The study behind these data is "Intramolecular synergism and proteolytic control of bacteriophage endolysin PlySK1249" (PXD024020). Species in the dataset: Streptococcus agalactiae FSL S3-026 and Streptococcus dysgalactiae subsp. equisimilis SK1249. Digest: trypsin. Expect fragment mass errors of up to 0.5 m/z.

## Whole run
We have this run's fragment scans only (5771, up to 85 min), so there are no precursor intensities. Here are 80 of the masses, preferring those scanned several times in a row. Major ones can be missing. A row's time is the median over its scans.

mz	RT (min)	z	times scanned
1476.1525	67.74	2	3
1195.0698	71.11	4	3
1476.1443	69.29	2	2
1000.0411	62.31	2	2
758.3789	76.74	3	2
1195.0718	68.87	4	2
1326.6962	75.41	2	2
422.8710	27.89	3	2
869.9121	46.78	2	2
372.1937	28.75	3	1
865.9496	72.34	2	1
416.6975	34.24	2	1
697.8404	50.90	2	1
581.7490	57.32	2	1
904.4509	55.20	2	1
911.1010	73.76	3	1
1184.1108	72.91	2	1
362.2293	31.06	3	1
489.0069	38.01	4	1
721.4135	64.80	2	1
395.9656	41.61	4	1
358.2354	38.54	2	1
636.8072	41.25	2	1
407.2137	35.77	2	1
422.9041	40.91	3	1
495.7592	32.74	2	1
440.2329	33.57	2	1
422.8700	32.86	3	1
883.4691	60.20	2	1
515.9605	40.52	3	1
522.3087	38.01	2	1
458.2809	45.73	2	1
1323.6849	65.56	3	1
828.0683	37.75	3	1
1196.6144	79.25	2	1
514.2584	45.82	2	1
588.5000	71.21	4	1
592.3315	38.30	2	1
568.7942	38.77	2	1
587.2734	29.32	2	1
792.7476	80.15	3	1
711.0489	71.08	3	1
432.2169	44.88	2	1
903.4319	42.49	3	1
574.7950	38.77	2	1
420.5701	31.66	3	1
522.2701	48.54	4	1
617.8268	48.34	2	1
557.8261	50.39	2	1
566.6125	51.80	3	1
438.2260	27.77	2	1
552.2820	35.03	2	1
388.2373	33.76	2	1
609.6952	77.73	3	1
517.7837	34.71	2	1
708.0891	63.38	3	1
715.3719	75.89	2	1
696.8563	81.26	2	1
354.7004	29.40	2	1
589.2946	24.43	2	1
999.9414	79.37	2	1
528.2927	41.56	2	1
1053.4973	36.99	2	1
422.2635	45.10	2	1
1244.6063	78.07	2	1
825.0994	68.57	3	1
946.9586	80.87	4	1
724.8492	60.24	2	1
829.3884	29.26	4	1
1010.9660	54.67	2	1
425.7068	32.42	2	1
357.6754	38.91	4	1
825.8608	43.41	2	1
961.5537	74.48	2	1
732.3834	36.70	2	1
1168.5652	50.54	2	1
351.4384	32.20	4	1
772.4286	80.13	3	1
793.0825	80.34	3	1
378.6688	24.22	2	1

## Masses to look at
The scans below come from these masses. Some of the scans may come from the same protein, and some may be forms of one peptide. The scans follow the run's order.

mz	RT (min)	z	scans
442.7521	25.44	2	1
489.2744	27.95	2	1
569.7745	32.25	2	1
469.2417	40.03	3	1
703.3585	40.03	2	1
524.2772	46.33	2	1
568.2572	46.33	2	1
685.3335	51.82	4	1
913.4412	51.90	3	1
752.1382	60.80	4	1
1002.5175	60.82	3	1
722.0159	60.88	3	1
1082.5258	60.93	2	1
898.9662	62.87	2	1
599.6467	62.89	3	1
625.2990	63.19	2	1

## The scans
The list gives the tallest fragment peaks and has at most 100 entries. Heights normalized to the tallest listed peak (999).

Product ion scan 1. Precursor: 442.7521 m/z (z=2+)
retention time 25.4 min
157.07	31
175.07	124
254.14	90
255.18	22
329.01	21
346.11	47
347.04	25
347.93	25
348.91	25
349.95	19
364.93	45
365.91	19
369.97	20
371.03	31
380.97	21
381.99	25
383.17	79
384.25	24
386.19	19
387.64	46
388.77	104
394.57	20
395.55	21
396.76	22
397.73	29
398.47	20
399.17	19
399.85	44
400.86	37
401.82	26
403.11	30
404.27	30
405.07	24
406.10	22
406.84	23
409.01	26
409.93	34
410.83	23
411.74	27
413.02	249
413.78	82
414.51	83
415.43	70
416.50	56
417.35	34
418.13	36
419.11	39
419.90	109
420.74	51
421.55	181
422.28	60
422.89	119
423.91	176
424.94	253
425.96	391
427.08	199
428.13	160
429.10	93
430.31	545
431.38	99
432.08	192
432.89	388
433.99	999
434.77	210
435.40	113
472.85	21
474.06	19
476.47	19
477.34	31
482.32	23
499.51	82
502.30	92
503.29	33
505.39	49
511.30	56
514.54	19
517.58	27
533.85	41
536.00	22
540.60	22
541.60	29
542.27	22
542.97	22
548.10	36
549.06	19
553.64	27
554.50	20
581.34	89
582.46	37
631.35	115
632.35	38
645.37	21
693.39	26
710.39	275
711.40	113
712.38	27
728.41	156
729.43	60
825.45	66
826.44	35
Rank 1: RPEVVER 99%
From: Transcription elongation factor GreA (greA, Q8E3U5)
Peak identities: y1-H2O at 157.07 | y1 at 175.07 | b2 at 254.14 | b3 at 383.17 | b3 13C at 384.25 | p-H2O++ at 433.99 | b4 at 482.32 | y4 at 502.30 | y4 13C at 503.29 | b5 at 581.34 | b5 13C at 582.46 | y5 at 631.35 | y5 13C at 632.35 | b6-NH3 at 693.39 | b6 at 710.39 | y6 at 728.41 | y6 13C at 729.43

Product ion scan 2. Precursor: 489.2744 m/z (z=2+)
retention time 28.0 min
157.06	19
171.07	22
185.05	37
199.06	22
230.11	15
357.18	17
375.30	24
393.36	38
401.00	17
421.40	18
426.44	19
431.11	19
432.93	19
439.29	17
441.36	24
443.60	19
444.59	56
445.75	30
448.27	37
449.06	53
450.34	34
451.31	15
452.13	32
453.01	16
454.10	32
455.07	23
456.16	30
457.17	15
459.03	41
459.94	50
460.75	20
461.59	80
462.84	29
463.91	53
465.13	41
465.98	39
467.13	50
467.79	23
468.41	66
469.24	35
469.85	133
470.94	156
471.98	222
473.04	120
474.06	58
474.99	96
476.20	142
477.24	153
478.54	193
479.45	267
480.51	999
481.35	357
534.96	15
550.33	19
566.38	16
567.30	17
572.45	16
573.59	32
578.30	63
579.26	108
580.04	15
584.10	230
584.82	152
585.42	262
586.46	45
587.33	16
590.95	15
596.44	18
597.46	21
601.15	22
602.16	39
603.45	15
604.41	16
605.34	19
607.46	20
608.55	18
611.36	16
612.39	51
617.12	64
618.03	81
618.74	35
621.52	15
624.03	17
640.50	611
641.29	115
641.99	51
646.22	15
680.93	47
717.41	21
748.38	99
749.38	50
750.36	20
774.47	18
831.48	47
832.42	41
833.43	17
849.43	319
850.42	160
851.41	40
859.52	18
Rank 1: KTYPNLNK 98%
From: D-alanyl-D-alanine carboxypeptidase (ykuD, A0AB74H6L7)
Peak identities: b3 at 393.36 | p-H2O++ at 480.51 | y5 at 585.42 | y5 13C at 586.46 | b6 at 717.41 | y6 at 748.38 | y6 13C at 749.38 | y7 at 849.43 | y7 13C at 850.42

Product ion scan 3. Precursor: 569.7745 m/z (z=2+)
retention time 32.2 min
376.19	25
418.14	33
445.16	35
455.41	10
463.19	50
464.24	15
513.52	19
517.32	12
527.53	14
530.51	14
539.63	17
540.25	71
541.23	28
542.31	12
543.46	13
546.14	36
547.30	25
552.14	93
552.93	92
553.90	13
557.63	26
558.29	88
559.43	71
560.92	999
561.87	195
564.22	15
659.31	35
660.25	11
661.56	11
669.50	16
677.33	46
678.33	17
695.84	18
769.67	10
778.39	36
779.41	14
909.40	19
Rank 1: QTMTITSNDK 98%
From: D-alanyl-D-alanine carboxypeptidase (ykuD, A0AB74H6L7)
Peak identities: y3 at 376.19 | y4 at 463.19 | y4 13C at 464.24 | b5-NH3 at 558.29 | p-H2O++ at 560.92 | y6 at 677.33 | y6 13C at 678.33 | y7 at 778.39 | y7 13C at 779.41

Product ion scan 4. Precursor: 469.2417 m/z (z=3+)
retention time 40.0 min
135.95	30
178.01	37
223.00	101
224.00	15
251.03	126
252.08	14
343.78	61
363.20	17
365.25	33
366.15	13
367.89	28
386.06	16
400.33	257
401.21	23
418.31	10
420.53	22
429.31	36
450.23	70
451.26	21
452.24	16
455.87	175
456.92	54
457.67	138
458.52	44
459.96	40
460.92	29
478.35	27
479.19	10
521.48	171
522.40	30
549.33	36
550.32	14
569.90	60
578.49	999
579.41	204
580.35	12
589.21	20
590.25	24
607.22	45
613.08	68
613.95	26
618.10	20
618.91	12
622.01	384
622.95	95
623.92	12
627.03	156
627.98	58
Rank 1: YSNLEIHVSSTR 99%
From: D-alanyl-D-alanine carboxypeptidase (ykuD, A0AB74H6L7)
Peak identities: a2 at 223.00 | b2 at 251.03 | y6++ at 343.78 | b3 at 365.25 | y7++ at 400.33 | b7++ at 429.31 | y4 at 450.23 | y4 13C at 451.26 | y8-H2O++ at 455.87 | b4 at 478.35 | b4 13C at 479.19 | y9++ at 521.48 | y5 at 549.33 | y5 13C at 550.32 | y10++ at 578.49 | b5-NH3 at 590.25 | b5 at 607.22 | y11++ at 622.01

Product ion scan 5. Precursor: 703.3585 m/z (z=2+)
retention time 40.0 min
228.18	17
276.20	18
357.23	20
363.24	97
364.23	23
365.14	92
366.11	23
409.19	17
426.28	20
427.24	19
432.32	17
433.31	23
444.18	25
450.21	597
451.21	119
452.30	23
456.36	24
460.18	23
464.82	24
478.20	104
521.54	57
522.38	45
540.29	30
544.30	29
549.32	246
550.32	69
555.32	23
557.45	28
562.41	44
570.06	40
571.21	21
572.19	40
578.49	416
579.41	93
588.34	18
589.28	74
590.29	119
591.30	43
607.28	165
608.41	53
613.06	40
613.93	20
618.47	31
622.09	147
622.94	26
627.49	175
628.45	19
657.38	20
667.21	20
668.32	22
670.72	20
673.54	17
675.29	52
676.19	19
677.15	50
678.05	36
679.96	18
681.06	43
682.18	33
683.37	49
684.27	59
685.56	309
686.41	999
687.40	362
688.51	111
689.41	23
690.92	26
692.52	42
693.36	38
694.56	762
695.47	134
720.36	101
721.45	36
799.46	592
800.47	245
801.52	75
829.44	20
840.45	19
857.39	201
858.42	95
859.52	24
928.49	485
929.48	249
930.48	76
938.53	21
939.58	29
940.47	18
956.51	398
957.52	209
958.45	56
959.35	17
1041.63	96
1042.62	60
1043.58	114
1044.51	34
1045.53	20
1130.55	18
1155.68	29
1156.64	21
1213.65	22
Same neutral mass as scan 4, at another charge and at about the same time. Shared peaks include scan 4's b3, b4, b5, y4, y5, y10++ and y11++.
Rank 1: YSNLEIHVSSTR 99%
From: D-alanyl-D-alanine carboxypeptidase (ykuD, A0AB74H6L7)
Peak identities: y2 at 276.20 | y3 at 363.24 | y3 13C at 364.23 | b3 at 365.14 | b3 13C at 366.11 | y4-NH3 at 433.31 | y4 at 450.21 | y4 13C at 451.21 | b4-H2O at 460.18 | y8++ at 464.82 | b4 at 478.20 | y5 at 549.32 | y5 13C at 550.32 | y10++ at 578.49 | b5-H2O at 589.28 | b5-NH3 at 590.29 | b5-NH3 13C at 591.30 | b5 at 607.28 | b5 13C at 608.41 | y11++ at 622.09 | y6-H2O at 668.32 | y6 at 686.41 | y6 13C at 687.40 | p-H2O++ at 694.56 | b6 at 720.36 | b6 13C at 721.45 | y7 at 799.46 | y7 13C at 800.47 | a7 at 829.44 | b7 at 857.39 | b7 13C at 858.42 | y8 at 928.49 | y8 13C at 929.48 | b8-H2O at 938.53 | b8 at 956.51 | b8 13C at 957.52 | y9 at 1041.63 | y9 13C at 1042.62 | b9 at 1043.58 | b9 13C at 1044.51 | b10 at 1130.55 | y10 at 1155.68 | y10 13C at 1156.64 | b11-H2O at 1213.65

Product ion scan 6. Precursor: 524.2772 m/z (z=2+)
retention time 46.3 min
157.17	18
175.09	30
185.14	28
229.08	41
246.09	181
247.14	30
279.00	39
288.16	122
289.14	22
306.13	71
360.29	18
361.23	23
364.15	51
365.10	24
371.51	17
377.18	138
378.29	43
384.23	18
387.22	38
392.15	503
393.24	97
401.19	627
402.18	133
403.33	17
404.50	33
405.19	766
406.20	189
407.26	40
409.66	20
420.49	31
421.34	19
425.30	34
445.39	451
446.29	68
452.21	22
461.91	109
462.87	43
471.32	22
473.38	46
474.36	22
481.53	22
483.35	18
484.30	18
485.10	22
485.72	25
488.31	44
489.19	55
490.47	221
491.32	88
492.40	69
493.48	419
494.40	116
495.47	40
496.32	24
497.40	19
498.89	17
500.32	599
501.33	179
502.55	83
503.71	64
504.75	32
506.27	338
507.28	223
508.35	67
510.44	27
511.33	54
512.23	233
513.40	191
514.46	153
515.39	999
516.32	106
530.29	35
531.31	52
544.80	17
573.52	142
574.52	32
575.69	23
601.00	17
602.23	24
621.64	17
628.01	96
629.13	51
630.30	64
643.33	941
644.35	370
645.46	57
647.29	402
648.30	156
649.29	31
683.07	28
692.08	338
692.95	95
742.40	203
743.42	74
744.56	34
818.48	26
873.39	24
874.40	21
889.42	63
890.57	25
Rank 1: GTFVIEPER 99%
From: D-alanyl-D-alanine carboxypeptidase (ykuD, A0AB74H6L7)
Peak identities: y1 at 175.09 | b3-H2O at 288.16 | b3 at 306.13 | a4 at 377.18 | b4-H2O at 387.22 | y3 at 401.19 | y3 13C at 402.18 | b4 at 405.19 | b4 13C at 406.20 | y7++ at 445.39 | b5-H2O at 500.32 | b5-H2O 13C at 501.33 | y4-H2O at 512.23 | p-H2O++ at 515.39 | y4 at 530.29 | y5 at 643.33 | y5 13C at 644.35 | b6 at 647.29 | b6 13C at 648.30 | y6 at 742.40 | y6 13C at 743.42 | b8 at 873.39 | y7 at 889.42 | y7 13C at 890.57

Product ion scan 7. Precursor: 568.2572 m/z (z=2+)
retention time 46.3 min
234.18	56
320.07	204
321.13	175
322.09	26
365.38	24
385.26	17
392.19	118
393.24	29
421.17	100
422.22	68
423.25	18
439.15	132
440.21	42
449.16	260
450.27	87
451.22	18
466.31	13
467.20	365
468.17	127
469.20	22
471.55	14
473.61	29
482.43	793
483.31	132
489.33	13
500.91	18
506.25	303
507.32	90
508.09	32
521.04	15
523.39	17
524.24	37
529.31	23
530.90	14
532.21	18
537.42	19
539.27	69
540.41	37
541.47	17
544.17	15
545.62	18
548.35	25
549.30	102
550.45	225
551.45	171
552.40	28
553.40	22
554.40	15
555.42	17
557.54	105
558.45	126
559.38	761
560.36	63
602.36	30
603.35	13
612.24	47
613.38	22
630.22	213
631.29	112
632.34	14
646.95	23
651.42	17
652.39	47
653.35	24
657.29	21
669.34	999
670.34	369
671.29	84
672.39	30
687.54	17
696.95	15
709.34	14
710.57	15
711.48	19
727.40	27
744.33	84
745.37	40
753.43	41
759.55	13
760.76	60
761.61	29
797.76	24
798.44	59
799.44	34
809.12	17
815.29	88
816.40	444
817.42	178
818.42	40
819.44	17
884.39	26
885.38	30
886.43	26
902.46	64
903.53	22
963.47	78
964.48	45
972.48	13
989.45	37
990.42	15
Rank 1: GDFFYNASSK 99%
From: D-alanyl-D-alanine carboxypeptidase (ykuD, A0AB74H6L7)
Peak identities: y2 at 234.18 | b3 at 320.07 | y3 at 321.13 | y4 at 392.19 | y4 13C at 393.24 | a4 at 439.15 | b4-H2O at 449.16 | b4-H2O 13C at 450.27 | b4 at 467.20 | b4 13C at 468.17 | y8++ at 482.43 | y5 at 506.25 | y5 13C at 507.32 | p-H2O++ at 559.38 | b5-H2O at 612.24 | b5-H2O 13C at 613.38 | b5 at 630.22 | b5 13C at 631.29 | y6 at 669.34 | y6 13C at 670.34 | b6 at 744.33 | b6 13C at 745.37 | b7 at 815.29 | y7 at 816.40 | y7 13C at 817.42 | b8-H2O at 884.39 | b8-NH3 at 885.38 | b8 at 902.46 | b8 13C at 903.53 | y8 at 963.47 | y8 13C at 964.48 | b9 at 989.45 | b9 13C at 990.42

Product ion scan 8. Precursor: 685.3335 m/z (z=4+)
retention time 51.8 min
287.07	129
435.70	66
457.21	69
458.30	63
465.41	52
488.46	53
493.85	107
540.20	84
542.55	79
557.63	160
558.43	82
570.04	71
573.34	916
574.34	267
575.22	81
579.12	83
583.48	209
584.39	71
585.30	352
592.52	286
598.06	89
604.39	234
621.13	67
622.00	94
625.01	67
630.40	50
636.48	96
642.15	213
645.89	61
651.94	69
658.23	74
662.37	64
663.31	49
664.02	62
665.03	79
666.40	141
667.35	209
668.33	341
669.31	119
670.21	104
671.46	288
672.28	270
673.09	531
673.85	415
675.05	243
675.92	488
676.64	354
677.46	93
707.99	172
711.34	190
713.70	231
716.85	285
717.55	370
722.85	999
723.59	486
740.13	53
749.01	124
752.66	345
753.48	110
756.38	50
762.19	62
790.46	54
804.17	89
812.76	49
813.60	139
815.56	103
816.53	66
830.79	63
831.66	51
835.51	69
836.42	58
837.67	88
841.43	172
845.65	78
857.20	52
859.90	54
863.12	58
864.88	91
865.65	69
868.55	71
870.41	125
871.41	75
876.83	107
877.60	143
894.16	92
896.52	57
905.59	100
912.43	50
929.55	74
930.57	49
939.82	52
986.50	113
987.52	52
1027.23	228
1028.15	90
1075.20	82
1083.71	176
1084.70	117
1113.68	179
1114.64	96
Rank 1: EHGIYLFHSVPTDQQGNEIPEEAK 99%
From: D-alanyl-D-alanine carboxypeptidase (ykuD, A0AB74H6L7)
Peak identities: y9++ or b13-H2O+++ at 493.85 | y5 at 573.34 | y5 13C at 574.34 | b15+++ at 585.30 | b10++ at 592.52 | y11++ at 622.00 | b19+++ at 722.85 | b13++ at 749.01 | y7 at 815.56 | y7 13C at 816.53 | b15++ at 876.83 | b16++ at 905.59 | y8-NH3 at 912.43 | y8 at 929.55 | y8 13C at 930.57 | y9 at 986.50 | y9 13C at 987.52 | b18++ at 1027.23 | b19++ at 1083.71

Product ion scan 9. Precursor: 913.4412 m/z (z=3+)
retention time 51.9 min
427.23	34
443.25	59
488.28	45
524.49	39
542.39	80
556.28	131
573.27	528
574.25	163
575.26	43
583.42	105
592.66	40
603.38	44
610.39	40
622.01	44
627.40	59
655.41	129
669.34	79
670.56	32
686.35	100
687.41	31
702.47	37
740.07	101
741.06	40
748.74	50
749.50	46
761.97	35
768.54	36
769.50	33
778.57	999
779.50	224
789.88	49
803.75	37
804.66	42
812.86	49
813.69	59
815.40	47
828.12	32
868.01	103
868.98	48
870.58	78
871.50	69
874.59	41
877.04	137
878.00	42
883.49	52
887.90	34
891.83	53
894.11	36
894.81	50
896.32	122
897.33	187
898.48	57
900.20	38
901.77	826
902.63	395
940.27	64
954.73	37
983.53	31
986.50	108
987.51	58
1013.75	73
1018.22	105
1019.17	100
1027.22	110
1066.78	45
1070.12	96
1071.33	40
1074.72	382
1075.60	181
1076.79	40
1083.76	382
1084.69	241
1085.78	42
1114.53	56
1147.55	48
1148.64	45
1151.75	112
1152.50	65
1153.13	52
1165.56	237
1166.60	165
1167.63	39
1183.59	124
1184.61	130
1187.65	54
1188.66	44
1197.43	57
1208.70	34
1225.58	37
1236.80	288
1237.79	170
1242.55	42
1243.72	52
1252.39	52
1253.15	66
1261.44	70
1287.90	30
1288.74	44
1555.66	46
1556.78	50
Same neutral mass as scan 8, in a different charge state and at about the same time. Recurring here: that scan's b15++, b18++, b19++, y5, y7 and y9.
Rank 1: EHGIYLFHSVPTDQQGNEIPEEAK 99%
From: D-alanyl-D-alanine carboxypeptidase (ykuD, A0AB74H6L7)
Peak identities: b14+++ at 542.39 | y5-NH3 at 556.28 | y5 at 573.27 | y5 13C at 574.25 | y6 at 686.35 | y6 13C at 687.41 | b13-H2O++ at 740.07 | y14++ at 778.57 | b14++ at 812.86 | y7 at 815.40 | y15++ at 828.12 | b15-H2O++ at 868.01 | b15++ at 877.04 | y9 at 986.50 | y9 13C at 987.51 | b18-H2O++ at 1018.22 | b18++ at 1027.22 | y19++ at 1070.12 | b19-H2O++ at 1074.72 | b19++ at 1083.76 | y10 at 1114.53 | y20++ at 1151.75 | b10-H2O at 1165.56 | b10-H2O 13C at 1166.60 | b10 at 1183.59 | y22++ at 1236.80 | y11 at 1242.55 | y14 at 1555.66 | y14 13C at 1556.78

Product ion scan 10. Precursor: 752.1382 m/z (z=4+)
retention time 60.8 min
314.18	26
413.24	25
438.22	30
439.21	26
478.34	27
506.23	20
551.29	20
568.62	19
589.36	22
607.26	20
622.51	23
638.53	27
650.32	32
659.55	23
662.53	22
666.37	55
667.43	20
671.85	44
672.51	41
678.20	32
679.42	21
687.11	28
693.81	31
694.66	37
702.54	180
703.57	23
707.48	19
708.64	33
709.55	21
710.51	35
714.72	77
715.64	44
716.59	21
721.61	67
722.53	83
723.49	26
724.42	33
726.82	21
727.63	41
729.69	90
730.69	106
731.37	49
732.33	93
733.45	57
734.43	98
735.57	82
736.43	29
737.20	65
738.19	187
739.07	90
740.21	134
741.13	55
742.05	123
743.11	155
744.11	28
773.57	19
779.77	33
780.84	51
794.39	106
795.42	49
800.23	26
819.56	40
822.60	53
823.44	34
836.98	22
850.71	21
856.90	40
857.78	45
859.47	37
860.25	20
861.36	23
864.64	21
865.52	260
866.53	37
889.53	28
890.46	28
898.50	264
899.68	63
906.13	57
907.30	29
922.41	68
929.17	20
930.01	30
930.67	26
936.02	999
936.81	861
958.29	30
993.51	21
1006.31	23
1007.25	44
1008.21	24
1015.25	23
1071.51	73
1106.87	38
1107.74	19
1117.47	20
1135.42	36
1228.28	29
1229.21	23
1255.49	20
Rank 1: TVLVQEVGTNDKDTYHIVGAAGADIFSGK 98%
From: Transcription elongation factor GreA (greA, Q8E3U5)
Peak identities: b3 at 314.18 | b4 at 413.24 | y4 at 438.22 | y5 at 551.29 | y6 at 666.37 | y6 13C at 667.43 | b21+++ at 738.19 | b14-H2O++ at 742.05 | y8 at 794.39 | y8 13C at 795.42 | y9 at 865.52 | y9 13C at 866.53 | y26+++ at 898.50 | y27+++ at 936.02 | y11 at 993.51

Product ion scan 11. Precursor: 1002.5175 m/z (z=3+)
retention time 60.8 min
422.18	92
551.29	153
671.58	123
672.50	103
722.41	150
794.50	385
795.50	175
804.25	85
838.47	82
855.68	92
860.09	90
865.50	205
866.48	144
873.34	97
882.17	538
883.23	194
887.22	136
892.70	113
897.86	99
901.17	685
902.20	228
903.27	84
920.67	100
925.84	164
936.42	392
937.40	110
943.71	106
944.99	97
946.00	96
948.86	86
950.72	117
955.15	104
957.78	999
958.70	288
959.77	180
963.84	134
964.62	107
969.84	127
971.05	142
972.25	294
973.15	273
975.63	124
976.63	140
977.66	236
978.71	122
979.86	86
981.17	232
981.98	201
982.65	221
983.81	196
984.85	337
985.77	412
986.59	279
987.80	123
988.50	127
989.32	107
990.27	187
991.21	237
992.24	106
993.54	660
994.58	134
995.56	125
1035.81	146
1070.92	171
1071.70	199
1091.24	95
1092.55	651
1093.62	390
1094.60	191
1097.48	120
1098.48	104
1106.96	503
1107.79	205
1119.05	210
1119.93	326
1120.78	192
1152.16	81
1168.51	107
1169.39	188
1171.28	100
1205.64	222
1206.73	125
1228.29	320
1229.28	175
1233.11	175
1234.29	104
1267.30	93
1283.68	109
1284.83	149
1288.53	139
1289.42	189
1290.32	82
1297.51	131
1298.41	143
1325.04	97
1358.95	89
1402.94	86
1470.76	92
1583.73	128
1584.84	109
Same neutral mass as scan 10, in a different charge state and at about the same time. Recurring here: scan 10's y5, y8, y9 and y11.
Rank 1: TVLVQEVGTNDKDTYHIVGAAGADIFSGK 99%
From: Transcription elongation factor GreA (greA, Q8E3U5)
Peak identities: y5 at 551.29 | y8 at 794.50 | y8 13C at 795.50 | y9 at 865.50 | y9 13C at 866.48 | b16++ at 901.17 | y10 at 936.42 | y10 13C at 937.40 | b17++ at 957.78 | y11 at 993.54 | y11 13C at 994.58 | b19++ at 1035.81 | y12 at 1092.55 | y12 13C at 1093.62 | b21++ at 1106.96 | y22++ at 1119.05 | y23++ at 1168.51 | y13 at 1205.64 | y13 13C at 1206.73 | b24++ at 1228.29 | y24++ at 1233.11 | b25++ or b12 at 1284.83

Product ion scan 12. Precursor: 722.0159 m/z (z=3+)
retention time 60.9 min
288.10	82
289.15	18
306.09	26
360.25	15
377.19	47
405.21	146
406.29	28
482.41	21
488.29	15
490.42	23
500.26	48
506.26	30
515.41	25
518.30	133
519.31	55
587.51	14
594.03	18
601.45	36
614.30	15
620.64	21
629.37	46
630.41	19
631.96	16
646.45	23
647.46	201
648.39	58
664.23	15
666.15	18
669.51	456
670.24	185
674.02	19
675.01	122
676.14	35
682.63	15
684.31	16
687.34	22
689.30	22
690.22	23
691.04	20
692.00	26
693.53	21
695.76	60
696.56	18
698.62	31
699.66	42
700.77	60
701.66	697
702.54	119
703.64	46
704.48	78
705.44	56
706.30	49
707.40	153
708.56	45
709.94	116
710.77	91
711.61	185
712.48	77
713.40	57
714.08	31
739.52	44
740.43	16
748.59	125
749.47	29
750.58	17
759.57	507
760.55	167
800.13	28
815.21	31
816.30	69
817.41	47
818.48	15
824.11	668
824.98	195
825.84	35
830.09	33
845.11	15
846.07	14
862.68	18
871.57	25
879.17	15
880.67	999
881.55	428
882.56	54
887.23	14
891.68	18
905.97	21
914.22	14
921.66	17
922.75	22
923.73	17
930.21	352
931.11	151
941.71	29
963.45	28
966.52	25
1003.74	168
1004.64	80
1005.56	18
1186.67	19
Compared with scan 7, this peptide measures about 1028.53 Da heavier. The peaks in common include scan 7's y5, y6, y7 and y8.
Rank 1: GTFVIEPERGDFFYNASSK 99%
From: D-alanyl-D-alanine carboxypeptidase (ykuD, A0AB74H6L7)
Peak identities: b3-H2O at 288.10 | b3 at 306.09 | b4 at 405.21 | b4 13C at 406.29 | y5 at 506.26 | b9++ at 515.41 | b5 at 518.30 | b5 13C at 519.31 | b11++ at 601.45 | b6-H2O at 629.37 | b6-H2O 13C at 630.41 | y11++ at 646.45 | b6 at 647.46 | b6 13C at 648.39 | y6 at 669.51 | b12++ at 675.01 | b13++ at 748.59 | y13++ at 759.57 | y7 at 816.30 | y14++ at 824.11 | b14++ at 830.09 | y15++ at 880.67 | y16++ at 930.21 | y8 at 963.45 | y17++ at 1003.74

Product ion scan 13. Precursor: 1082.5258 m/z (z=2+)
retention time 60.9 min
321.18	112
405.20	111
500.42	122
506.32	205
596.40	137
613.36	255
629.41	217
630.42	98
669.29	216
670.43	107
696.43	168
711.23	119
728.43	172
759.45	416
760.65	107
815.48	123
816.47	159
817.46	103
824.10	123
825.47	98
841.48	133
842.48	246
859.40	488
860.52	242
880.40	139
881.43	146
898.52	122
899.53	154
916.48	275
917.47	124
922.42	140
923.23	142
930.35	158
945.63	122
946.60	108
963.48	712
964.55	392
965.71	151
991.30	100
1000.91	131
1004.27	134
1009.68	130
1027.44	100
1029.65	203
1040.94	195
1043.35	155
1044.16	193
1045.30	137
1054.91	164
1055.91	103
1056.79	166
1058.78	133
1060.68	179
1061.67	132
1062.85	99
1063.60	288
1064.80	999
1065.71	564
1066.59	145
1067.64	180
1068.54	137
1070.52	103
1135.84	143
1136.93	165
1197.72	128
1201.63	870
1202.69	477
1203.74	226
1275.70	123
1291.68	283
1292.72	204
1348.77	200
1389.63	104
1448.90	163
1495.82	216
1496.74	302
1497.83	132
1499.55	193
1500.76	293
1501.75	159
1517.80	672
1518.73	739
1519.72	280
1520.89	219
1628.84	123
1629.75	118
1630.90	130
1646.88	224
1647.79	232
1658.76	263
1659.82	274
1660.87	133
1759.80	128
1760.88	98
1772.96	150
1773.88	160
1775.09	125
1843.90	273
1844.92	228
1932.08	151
The same neutral mass as scan 12, at another charge and at about the same time. Recurring here: scan 12's b4, y5, y6, y7, y8, y13++ and y14++.
Rank 1: GTFVIEPERGDFFYNASSK 99%
From: D-alanyl-D-alanine carboxypeptidase (ykuD, A0AB74H6L7)
Peak identities: y3 at 321.18 | b4 at 405.20 | b5-H2O at 500.42 | y5 at 506.32 | b6-H2O at 629.41 | b6-H2O 13C at 630.42 | y6 at 669.29 | y6 13C at 670.43 | y13++ at 759.45 | y7 at 816.47 | y7 13C at 817.46 | y14++ at 824.10 | y8 at 963.48 | y8 13C at 964.55 | b9 at 1029.65 | b11 at 1201.63 | b11 13C at 1202.69 | y11 at 1291.68 | y11 13C at 1292.72 | b12 at 1348.77 | b13 at 1495.82 | y13 at 1517.80 | y13 13C at 1518.73 | y14 at 1646.88 | y14 13C at 1647.79 | b14 at 1658.76 | b14 13C at 1659.82 | y15 at 1759.80 | y15 13C at 1760.88 | b15 at 1772.96 | b15 13C at 1773.88 | b16 at 1843.90 | b16 13C at 1844.92

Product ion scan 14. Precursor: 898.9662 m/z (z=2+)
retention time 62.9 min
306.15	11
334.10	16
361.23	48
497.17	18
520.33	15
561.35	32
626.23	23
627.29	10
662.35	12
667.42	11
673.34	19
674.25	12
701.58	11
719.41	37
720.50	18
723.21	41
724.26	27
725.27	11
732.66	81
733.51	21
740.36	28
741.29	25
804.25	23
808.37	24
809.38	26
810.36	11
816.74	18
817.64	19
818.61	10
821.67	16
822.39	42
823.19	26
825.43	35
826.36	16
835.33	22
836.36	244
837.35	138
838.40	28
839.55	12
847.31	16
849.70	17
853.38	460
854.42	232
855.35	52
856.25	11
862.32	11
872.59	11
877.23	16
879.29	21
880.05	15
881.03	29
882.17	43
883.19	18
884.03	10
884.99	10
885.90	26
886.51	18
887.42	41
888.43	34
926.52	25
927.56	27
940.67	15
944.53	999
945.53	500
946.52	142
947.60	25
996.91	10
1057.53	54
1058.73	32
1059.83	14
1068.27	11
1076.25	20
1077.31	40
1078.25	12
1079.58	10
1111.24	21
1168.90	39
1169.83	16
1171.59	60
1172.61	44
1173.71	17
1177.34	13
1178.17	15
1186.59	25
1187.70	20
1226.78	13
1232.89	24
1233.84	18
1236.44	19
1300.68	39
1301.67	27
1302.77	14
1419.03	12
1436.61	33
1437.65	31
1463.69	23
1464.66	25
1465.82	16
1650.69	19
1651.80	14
Rank 1: WFYENIPQGTTVTIK 99%
From: D-alanyl-D-alanine carboxypeptidase (ykuD, A0AB74H6L7)
Peak identities: y3 at 361.23 | y5 at 561.35 | b4 at 626.23 | b4 13C at 627.29 | y7 at 719.41 | y7 13C at 720.50 | b5-NH3 at 723.21 | y13++ at 732.66 | b5 at 740.36 | a6 at 825.43 | b6-H2O at 835.33 | b6-NH3 at 836.36 | b6-NH3 13C at 837.35 | b6 at 853.38 | b6 13C at 854.42 | y9-H2O at 926.52 | y9-NH3 at 927.56 | y9 at 944.53 | y9 13C at 945.53 | y10 at 1057.53 | y11 at 1171.59 | y11 13C at 1172.61 | y12 at 1300.68 | y12 13C at 1301.67 | b12 at 1436.61 | b12 13C at 1437.65 | y13 at 1463.69 | y13 13C at 1464.66

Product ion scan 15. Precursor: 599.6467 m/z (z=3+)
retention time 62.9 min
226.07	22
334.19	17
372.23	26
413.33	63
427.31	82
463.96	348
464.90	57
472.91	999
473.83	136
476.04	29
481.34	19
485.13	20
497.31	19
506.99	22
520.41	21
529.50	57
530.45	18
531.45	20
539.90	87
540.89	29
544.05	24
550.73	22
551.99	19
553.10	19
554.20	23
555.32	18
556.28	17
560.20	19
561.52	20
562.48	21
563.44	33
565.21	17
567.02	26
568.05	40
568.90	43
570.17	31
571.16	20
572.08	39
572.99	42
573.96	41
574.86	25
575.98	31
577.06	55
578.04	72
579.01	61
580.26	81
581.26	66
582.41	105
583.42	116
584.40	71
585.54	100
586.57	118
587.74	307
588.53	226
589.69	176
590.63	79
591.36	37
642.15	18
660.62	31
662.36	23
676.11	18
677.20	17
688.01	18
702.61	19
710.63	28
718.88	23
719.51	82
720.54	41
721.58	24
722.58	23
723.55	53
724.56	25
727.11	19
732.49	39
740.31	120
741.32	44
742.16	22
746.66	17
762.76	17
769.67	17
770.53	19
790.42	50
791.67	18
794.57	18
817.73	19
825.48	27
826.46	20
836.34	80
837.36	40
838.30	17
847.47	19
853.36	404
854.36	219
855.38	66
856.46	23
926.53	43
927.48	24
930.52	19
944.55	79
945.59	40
The same neutral mass as scan 14, at another charge and at about the same time. Shared peaks include scan 14's b5, b6, y7 and y9.
Rank 1: WFYENIPQGTTVTIK 99%
From: D-alanyl-D-alanine carboxypeptidase (ykuD, A0AB74H6L7)
Peak identities: b6++ at 427.31 | y9-H2O++ at 463.96 | y9++ at 472.91 | b8++ at 539.90 | y11++ at 586.57 | y6 at 662.36 | y7 at 719.51 | y7 13C at 720.54 | b5 at 740.31 | b5 13C at 741.32 | b6 at 853.36 | b6 13C at 854.36 | y9 at 944.55 | y9 13C at 945.59

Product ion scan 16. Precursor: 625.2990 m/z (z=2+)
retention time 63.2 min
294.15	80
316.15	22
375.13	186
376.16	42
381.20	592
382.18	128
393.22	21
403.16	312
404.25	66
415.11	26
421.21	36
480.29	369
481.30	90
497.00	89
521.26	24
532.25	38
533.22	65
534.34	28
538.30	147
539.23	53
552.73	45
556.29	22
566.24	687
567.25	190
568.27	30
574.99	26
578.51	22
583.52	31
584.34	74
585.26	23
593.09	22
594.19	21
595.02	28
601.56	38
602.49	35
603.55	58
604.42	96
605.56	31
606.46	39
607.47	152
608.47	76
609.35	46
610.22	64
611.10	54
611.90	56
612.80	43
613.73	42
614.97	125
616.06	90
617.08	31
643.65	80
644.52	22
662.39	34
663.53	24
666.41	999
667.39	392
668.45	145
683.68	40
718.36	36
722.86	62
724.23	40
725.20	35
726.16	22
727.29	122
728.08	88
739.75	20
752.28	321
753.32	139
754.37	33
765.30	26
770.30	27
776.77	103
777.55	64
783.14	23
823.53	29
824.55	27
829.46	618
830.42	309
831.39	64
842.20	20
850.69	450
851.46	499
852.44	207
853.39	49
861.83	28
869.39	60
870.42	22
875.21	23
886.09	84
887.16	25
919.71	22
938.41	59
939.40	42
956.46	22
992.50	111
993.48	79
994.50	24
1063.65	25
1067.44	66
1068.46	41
Rank 1: EGAYYWVSFK 99%
From: D-alanyl-D-alanine carboxypeptidase (ykuD, A0AB74H6L7)
Peak identities: y2 at 294.15 | y3 at 381.20 | y3 13C at 382.18 | a4 at 393.22 | b4-H2O at 403.16 | b4-H2O 13C at 404.25 | b4 at 421.21 | y4 at 480.29 | y4 13C at 481.30 | y7++ at 497.00 | b5-H2O at 566.24 | b5-H2O 13C at 567.25 | b5 at 584.34 | b5 13C at 585.26 | y5 at 666.41 | y5 13C at 667.39 | b6-H2O at 752.28 | b6-H2O 13C at 753.32 | b6 at 770.30 | y6 at 829.46 | y6 13C at 830.42 | b7-H2O at 851.46 | b7-H2O 13C at 852.44 | b7 at 869.39 | b7 13C at 870.42 | b8-H2O at 938.41 | b8-H2O 13C at 939.40 | b8 at 956.46 | y7 at 992.50 | y7 13C at 993.48

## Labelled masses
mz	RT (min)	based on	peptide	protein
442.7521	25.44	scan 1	RPEVVER	greA
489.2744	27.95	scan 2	KTYPNLNK	ykuD
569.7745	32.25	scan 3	QTMTITSNDK	ykuD
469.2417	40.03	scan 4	YSNLEIHVSSTR	ykuD
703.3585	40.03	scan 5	YSNLEIHVSSTR	ykuD
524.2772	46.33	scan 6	GTFVIEPER	ykuD
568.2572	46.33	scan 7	GDFFYNASSK	ykuD
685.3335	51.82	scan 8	EHGIYLFHSVPTDQQGNEIPEEAK	ykuD
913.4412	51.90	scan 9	EHGIYLFHSVPTDQQGNEIPEEAK	ykuD
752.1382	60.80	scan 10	TVLVQEVGTNDKDTYHIVGAAGADIFSGK	greA
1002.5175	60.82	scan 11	TVLVQEVGTNDKDTYHIVGAAGADIFSGK	greA
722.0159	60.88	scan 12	GTFVIEPERGDFFYNASSK	ykuD
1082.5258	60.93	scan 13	GTFVIEPERGDFFYNASSK	ykuD
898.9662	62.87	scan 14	WFYENIPQGTTVTIK	ykuD
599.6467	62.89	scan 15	WFYENIPQGTTVTIK	ykuD
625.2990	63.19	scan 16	EGAYYWVSFK	ykuD

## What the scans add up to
- Scans 1, 10 and 11: 2 peptides of Transcription elongation factor GreA (greA, Q8E3U5). These scans cover residues 28-34 and 92-120 of its 160 residues.
- Scans 2, 3, 4, 5, 6, 7, 8, 9, 12, 13, 14, 15 and 16: 9 peptides of D-alanyl-D-alanine carboxypeptidase (ykuD, A0AB74H6L7). These scans cover residues 56-85, 104-156 and 176-190 of its 190 residues.